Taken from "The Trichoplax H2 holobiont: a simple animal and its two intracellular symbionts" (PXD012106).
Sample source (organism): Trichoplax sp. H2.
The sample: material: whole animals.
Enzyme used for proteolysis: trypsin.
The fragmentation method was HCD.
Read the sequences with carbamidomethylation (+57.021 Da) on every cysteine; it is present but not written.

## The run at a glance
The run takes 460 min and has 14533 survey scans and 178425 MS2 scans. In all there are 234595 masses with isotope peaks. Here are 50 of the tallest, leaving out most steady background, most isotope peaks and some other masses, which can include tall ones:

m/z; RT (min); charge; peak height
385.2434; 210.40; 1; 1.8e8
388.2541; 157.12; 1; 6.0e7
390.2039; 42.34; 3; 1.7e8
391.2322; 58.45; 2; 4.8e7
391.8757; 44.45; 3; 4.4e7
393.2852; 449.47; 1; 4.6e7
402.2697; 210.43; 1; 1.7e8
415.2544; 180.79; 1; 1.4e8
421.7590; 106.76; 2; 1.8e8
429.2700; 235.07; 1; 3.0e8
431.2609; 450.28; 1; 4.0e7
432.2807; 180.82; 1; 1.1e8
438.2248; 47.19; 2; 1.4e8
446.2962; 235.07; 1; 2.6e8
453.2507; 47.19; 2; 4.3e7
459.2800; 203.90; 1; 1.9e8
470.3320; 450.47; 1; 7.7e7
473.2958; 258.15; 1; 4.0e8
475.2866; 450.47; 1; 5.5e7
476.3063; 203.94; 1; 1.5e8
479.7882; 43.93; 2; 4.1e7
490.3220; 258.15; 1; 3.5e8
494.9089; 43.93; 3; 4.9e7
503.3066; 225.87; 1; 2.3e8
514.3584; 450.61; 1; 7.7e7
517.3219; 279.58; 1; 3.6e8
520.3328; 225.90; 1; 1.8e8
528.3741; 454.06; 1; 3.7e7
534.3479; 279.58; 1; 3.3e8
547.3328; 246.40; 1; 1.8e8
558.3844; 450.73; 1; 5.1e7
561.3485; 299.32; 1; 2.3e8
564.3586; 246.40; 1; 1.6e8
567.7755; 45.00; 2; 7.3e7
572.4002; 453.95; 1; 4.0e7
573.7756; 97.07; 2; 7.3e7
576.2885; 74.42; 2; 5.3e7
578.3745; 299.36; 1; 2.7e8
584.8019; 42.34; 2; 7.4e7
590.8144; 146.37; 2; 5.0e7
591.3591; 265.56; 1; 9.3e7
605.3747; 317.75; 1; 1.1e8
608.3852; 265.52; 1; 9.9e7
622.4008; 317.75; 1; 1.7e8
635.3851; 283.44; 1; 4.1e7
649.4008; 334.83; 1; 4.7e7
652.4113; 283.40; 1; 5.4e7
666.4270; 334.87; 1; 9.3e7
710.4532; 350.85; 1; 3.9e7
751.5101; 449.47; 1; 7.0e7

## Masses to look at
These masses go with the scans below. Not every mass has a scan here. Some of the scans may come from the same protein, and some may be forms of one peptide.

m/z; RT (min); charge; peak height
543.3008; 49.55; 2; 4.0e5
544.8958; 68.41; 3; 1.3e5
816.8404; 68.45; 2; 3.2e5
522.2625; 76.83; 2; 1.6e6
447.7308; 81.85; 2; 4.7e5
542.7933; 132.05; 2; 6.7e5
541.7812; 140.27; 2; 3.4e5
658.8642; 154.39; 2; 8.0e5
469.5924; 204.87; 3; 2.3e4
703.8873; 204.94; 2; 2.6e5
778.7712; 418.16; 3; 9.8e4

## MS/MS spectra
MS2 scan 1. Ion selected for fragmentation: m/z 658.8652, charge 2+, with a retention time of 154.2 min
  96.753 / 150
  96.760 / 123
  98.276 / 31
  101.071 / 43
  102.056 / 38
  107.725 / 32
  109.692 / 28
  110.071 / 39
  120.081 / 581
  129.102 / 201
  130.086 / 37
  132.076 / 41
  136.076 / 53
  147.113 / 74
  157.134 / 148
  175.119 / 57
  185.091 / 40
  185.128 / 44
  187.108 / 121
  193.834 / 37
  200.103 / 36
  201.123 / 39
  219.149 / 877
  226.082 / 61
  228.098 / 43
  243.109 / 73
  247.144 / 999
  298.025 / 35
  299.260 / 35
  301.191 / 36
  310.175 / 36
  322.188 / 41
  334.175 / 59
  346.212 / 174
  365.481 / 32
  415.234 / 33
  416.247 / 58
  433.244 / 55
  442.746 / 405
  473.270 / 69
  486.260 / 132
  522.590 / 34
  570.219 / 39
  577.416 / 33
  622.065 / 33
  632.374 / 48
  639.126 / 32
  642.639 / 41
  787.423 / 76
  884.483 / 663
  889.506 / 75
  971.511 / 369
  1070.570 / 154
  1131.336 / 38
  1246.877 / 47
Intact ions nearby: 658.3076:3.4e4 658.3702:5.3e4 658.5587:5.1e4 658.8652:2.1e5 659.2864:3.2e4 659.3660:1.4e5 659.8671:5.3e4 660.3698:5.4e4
Peptide matches:
1. VFVSPGGSLGPTAK, probability 99%
Assignments: F immonium = 120.08, y1-H2O = 129.10, y1-NH3 = 130.09, y1 = 147.11, int SP = 185.09, int VS = 187.11, y2-NH3 = 201.12, a2 = 219.15, b2 = 247.14, y3-H2O = 301.19, int FVS = 334.18, b3 = 346.21, b4-H2O = 415.23, y4 = 416.25, b4 = 433.24, y10^2 = 442.75, y5 = 473.27, y11^2 = 486.26, y9 = 787.42, y10 = 884.48, y11 = 971.51, y12 = 1070.57

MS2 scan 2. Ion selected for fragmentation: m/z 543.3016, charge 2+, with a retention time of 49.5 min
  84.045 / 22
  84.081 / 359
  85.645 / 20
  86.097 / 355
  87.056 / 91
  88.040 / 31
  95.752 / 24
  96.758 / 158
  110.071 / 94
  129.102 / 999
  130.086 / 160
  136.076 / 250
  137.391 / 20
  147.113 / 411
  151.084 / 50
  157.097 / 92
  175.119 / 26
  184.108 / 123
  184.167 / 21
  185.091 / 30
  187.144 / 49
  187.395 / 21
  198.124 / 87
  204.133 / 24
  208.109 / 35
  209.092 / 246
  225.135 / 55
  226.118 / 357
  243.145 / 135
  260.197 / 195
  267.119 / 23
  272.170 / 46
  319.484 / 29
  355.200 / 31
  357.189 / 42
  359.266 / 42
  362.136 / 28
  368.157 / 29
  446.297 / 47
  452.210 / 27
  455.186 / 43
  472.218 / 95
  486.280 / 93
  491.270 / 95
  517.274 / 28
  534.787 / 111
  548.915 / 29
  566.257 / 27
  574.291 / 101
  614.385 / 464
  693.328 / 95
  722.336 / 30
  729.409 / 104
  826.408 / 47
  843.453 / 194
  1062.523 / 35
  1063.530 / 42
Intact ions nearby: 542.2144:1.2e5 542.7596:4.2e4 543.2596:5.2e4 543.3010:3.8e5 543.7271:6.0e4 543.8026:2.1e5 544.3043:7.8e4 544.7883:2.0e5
Peptide matches:
1. NKNDPASVIK, probability 99%
Assignments: K-NH3 immonium = 84.08, L/I immonium = 86.10, a1 = 87.06, D immonium = 88.04, y1-H2O = 129.10, y1-NH3 = 130.09, y1 = 147.11, b2-H2O = 225.14, b2-NH3 = 226.12, b2 = 243.15, y2 = 260.20, int PASV = 355.20, b3 = 357.19, y3 = 359.27, y4 = 446.30, b4-NH3 = 455.19, b4 = 472.22, y9^2 = 486.28, p-NH3^2 = 534.79, y6 = 614.39, y7 = 729.41, b8 = 826.41, y8 = 843.45

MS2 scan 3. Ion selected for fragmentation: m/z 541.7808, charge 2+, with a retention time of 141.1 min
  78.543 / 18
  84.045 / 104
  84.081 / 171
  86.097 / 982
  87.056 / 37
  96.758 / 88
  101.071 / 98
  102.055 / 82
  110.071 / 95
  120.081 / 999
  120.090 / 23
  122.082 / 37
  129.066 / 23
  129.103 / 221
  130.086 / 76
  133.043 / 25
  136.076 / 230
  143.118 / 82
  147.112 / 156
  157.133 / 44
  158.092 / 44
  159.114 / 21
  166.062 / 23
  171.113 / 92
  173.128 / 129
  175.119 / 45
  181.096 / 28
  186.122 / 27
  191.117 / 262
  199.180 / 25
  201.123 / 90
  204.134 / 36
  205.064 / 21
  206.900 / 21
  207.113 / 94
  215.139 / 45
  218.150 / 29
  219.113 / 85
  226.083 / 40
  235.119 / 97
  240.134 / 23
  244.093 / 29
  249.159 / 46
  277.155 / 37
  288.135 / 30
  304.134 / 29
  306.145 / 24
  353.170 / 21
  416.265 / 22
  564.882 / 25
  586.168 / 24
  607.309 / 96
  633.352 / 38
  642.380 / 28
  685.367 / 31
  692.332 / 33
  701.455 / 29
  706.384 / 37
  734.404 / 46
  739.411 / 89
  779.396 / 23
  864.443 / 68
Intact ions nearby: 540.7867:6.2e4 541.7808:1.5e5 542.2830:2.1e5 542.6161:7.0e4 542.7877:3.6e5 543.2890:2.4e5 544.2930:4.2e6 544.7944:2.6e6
Peptide matches:
1. AFSAVLEM[+15.9949]AK, probability 99%
Assignments: E-H2O immonium = 84.05, K-NH3 immonium = 84.08, L/I immonium = 86.10, E immonium = 102.06, F immonium = 120.08, y1-H2O = 129.10, y1-NH3 = 130.09, int AV-CO = 143.12, y1 = 147.11, int AV = 171.11, a2 = 191.12, y2-NH3 = 201.12, y2 = 218.15, b2 = 219.11, b3-H2O = 288.14, b3 = 306.15, y5 = 607.31, y6-CH4SO = 642.38, y6 = 706.38, y8 = 864.44

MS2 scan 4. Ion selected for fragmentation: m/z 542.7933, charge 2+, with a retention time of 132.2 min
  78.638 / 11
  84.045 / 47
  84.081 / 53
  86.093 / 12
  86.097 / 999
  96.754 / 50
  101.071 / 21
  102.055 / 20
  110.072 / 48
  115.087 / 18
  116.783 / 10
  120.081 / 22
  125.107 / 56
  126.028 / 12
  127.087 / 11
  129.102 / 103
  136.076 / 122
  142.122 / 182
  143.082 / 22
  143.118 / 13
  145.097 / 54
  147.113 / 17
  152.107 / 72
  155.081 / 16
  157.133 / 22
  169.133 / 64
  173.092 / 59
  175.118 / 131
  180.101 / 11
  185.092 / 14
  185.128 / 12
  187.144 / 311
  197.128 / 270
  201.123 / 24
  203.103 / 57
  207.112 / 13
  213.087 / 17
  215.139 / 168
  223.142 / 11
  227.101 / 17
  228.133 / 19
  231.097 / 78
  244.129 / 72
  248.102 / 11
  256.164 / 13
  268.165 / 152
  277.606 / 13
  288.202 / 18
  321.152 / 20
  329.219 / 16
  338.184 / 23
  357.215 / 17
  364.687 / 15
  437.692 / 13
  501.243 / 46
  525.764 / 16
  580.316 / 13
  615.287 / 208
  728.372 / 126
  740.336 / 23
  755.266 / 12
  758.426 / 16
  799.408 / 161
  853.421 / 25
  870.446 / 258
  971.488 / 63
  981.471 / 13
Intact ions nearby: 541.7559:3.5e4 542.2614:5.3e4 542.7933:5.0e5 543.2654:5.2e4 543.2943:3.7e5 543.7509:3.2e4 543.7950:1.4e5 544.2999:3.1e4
Peptide matches:
1. LTAAINYYR, probability 99%
Assignments: L/I immonium = 86.10, int AA-CO = 115.09, Y immonium = 136.08, int AA = 143.08, int TA-CO = 145.10, int TA-H2O = 155.08, int AI-CO = 157.13, int TA = 173.09, y1 = 175.12, int AI = 185.13, a2 = 187.14, b2-H2O = 197.13, b2 = 215.14, int IN = 228.13, int TAA = 244.13, int AAI = 256.16, b3-H2O = 268.17, y2-NH3 = 321.15, a4 = 329.22, y2 = 338.18, b4 = 357.22, y5^2 = 364.69, y3 = 501.24, y4 = 615.29, y5 = 728.37, y6 = 799.41, y7-NH3 = 853.42, y7 = 870.45, y8 = 971.49

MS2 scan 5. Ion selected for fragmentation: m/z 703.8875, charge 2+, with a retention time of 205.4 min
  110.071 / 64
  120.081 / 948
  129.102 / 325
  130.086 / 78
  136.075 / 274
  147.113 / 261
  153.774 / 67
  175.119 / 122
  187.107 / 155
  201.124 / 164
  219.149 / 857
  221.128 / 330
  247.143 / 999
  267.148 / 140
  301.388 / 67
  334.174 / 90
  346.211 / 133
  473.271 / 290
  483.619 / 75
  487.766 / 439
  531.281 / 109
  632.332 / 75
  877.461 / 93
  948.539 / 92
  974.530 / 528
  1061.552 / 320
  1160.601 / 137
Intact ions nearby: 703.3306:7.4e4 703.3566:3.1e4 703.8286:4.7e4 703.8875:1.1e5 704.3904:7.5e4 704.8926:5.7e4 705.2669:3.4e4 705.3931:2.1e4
Peptide matches:
1. VFVSPGAYLGPTAK, probability 90%
Assignments: F immonium = 120.08, y1-H2O = 129.10, y1-NH3 = 130.09, Y immonium = 136.08, y1 = 147.11, int VS = 187.11, y2-NH3 = 201.12, a2 = 219.15, b2 = 247.14, int FVS = 334.17, b3 = 346.21, y5 = 473.27, y10^2 = 487.77, y11^2 = 531.28, y9 = 877.46, y10 = 974.53, y11 = 1061.55

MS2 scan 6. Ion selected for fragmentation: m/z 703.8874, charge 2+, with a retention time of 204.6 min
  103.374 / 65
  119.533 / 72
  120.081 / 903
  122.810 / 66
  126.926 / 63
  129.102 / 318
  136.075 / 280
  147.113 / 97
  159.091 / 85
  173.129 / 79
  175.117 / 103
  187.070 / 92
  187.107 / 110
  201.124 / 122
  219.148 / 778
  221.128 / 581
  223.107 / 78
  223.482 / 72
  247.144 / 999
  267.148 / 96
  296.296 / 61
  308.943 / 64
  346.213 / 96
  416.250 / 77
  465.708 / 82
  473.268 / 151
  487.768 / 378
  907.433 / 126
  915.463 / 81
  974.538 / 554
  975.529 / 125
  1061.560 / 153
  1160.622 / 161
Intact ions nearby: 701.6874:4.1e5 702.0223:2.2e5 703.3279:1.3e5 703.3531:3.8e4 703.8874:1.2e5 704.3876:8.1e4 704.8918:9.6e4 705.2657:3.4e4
Same precursor as scan 5. Shared peaks include scan 5's b2, b3, y1, y5, y10, y10^2 and y11.
Peptide matches:
1. VFVSPGAYLGPTAK, probability 90%
Assignments: F immonium = 120.08, y1-H2O = 129.10, Y immonium = 136.08, y1 = 147.11, int VS = 187.11, y2-NH3 = 201.12, a2 = 219.15, b2 = 247.14, b3 = 346.21, y4 = 416.25, y5 = 473.27, y10^2 = 487.77, y10 = 974.54, y11 = 1061.56, y12 = 1160.62

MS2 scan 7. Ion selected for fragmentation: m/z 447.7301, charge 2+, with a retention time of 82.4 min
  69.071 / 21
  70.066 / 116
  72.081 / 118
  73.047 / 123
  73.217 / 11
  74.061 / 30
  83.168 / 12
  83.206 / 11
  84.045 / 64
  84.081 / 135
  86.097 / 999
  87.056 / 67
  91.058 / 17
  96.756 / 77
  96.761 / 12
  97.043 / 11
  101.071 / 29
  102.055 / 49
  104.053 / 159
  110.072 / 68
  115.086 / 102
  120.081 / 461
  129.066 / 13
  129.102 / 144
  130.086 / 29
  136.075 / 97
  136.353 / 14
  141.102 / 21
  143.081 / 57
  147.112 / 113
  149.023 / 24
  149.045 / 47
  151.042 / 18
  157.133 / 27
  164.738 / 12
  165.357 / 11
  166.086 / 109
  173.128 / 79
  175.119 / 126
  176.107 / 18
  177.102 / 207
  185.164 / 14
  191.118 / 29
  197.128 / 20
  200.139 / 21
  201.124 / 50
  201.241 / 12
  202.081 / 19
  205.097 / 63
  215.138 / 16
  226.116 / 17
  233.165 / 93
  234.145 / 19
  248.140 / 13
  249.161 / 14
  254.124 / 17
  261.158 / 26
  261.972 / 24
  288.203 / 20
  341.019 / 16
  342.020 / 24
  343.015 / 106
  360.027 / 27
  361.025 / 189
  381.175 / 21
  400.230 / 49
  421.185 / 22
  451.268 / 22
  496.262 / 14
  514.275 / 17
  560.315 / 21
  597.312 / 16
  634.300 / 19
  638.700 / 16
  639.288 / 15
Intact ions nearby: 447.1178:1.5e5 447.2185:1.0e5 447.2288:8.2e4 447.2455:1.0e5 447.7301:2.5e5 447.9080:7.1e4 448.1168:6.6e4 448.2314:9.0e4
Peptide matches:
1. IFNVCNK, probability 80%
2. other, probability 20%
Assignments: V immonium = 72.08, K-NH3 immonium = 84.08, L/I immonium = 86.10, N immonium = 87.06, F immonium = 120.08, y1-H2O = 129.10, y1-NH3 = 130.09, y1 = 147.11, a2 = 233.17, b2 = 261.16, y3 = 421.19, b5 = 634.30

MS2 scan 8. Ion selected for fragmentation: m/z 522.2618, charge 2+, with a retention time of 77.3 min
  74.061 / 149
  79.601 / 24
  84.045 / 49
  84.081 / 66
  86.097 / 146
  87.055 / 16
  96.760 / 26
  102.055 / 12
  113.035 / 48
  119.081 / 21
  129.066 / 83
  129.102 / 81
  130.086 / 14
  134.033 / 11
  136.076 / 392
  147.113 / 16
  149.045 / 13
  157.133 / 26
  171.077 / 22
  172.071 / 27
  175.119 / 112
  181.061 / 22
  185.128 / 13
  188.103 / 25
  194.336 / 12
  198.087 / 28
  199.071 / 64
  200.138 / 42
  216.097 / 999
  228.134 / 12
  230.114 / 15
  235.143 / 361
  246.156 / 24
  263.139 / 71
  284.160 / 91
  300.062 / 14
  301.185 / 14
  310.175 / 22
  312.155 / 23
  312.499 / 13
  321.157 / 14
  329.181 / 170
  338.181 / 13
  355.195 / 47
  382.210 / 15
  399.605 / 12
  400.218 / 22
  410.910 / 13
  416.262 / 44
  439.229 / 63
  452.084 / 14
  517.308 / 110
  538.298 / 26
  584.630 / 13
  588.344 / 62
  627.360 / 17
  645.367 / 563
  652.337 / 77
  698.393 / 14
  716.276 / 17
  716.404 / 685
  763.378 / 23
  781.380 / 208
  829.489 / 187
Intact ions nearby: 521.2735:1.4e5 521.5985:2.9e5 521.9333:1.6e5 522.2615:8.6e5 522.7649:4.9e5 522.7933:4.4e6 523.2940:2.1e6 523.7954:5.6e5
Peptide matches:
1. YVENVTYR, probability 99%
Assignments: T immonium = 74.06, E-H2O immonium = 84.05, N immonium = 87.06, E immonium = 102.06, Y immonium = 136.08, y1 = 175.12, a2 = 235.14, b2 = 263.14, y2-NH3 = 321.16, y2 = 338.18, y3 = 439.23, y4 = 538.30, y5 = 652.34, y6-H2O = 763.38, y6 = 781.38
Another precursor seems to contribute: TNIAGATAVAR (2+, m/z 522.79): b2 = 216.10, y2 = 246.16, b3 = 329.18, b4 = 400.22, y4 = 416.26, y5 = 517.31, y6 = 588.34, y7 = 645.37, y8 = 716.40, y9 = 829.49

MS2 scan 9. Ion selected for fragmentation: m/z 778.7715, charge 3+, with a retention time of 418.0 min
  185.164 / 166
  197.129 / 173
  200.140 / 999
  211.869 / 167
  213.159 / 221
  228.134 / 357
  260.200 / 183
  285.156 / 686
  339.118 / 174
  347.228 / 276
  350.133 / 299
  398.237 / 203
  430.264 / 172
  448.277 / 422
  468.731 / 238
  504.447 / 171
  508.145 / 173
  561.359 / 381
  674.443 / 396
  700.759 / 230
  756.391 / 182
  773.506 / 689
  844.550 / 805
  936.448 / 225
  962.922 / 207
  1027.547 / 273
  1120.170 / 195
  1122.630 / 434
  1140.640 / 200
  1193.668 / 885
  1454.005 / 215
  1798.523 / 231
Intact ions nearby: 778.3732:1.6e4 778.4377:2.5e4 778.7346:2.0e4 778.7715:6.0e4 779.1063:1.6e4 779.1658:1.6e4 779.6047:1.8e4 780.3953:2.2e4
Peptide matches:
1. NLGLLTSEQALADYAVLLTSLK at M+1, probability 99%
Assignments: int VL-CO = 185.16, a2 = 200.14, int VL = 213.16, b2 = 228.13, y2 = 260.20, b3 = 285.16, y3 = 347.23, int ADY = 350.13, b4 = 398.24, y4-H2O = 430.26, y4 = 448.28, y5 = 561.36, y6 = 674.44, y7 = 773.51, y8 = 844.55, b10 = 1027.55, y10 = 1122.63, b11 = 1140.64, y11 = 1193.67

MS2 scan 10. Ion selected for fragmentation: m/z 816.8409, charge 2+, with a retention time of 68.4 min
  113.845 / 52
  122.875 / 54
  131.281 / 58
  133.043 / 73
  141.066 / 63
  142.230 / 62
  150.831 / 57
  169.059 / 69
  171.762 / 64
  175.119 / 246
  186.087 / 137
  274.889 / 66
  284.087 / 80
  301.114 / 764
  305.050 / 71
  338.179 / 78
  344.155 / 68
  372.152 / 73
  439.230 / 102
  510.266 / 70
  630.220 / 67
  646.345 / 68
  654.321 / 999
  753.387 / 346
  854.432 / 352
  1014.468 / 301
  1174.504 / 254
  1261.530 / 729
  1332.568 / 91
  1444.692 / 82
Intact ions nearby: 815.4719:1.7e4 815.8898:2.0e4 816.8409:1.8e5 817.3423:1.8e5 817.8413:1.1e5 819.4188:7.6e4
Peptide matches:
1. ANDASCCTVGSATYR, probability 99%
Assignments: C(cam) immonium = 133.04, b2-NH3 = 169.06, y1 = 175.12, b2 = 186.09, b3-NH3 = 284.09, b3 = 301.11, y2 = 338.18, a4 = 344.16, b4 = 372.15, y3 = 439.23, y4 = 510.27, y6 = 654.32, y7 = 753.39, y8 = 854.43, y9 = 1014.47, y10 = 1174.50, y11 = 1261.53, y12 = 1332.57

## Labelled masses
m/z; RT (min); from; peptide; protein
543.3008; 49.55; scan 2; NKNDPASVIK; Uncharacterized protein (B3RNW5)
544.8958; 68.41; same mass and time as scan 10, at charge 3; ANDASCCTVGSATYR; Spondin domain-containing protein (B3RJW4)
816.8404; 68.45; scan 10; ANDASCCTVGSATYR; Spondin domain-containing protein (B3RJW4)
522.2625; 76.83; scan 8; YVENVTYR; AB hydrolase-1 domain-containing protein (B3S480)
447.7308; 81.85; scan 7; IFNVCNK (uncertain); Uncharacterized protein (B3RNW5), if the peptide is right
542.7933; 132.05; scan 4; LTAAINYYR; AB hydrolase-1 domain-containing protein (B3S480)
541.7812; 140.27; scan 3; AFSAVLEM[+15.9949]AK; Uncharacterized protein (B3RNW5)
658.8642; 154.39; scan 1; VFVSPGGSLGPTAK; Spondin domain-containing protein (B3RJW4)
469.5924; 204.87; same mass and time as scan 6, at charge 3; VFVSPGAYLGPTAK; Spondin domain-containing protein (B3RJW4)
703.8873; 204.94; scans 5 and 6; VFVSPGAYLGPTAK; Spondin domain-containing protein (B3RJW4)
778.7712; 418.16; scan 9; NLGLLTSEQALADYAVLLTSLK at M+1; Uncharacterized protein (B3RNW5)

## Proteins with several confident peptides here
- Scans 1, 5, 6 and 10: 3 peptides of Spondin domain-containing protein (TRIADDRAFT_52700, B3RJW4, Trichoplax adhaerens). These scans cover residues 22-36, 153-166 and 368-381 of its 533 residues.
- Scans 2, 3 and 9: 3 peptides of Uncharacterized protein (TRIADDRAFT_21030, B3RNW5, Trichoplax adhaerens). These scans cover residues 122-143, 220-229 and 445-454 of its 469 residues. Scan 7 may belong here too.
- Scans 4 and 8: 2 peptides of AB hydrolase-1 domain-containing protein (TRIADDRAFT_58987, B3S480, Trichoplax adhaerens). These scans cover residues 45-53 and 94-101 of its 129 residues.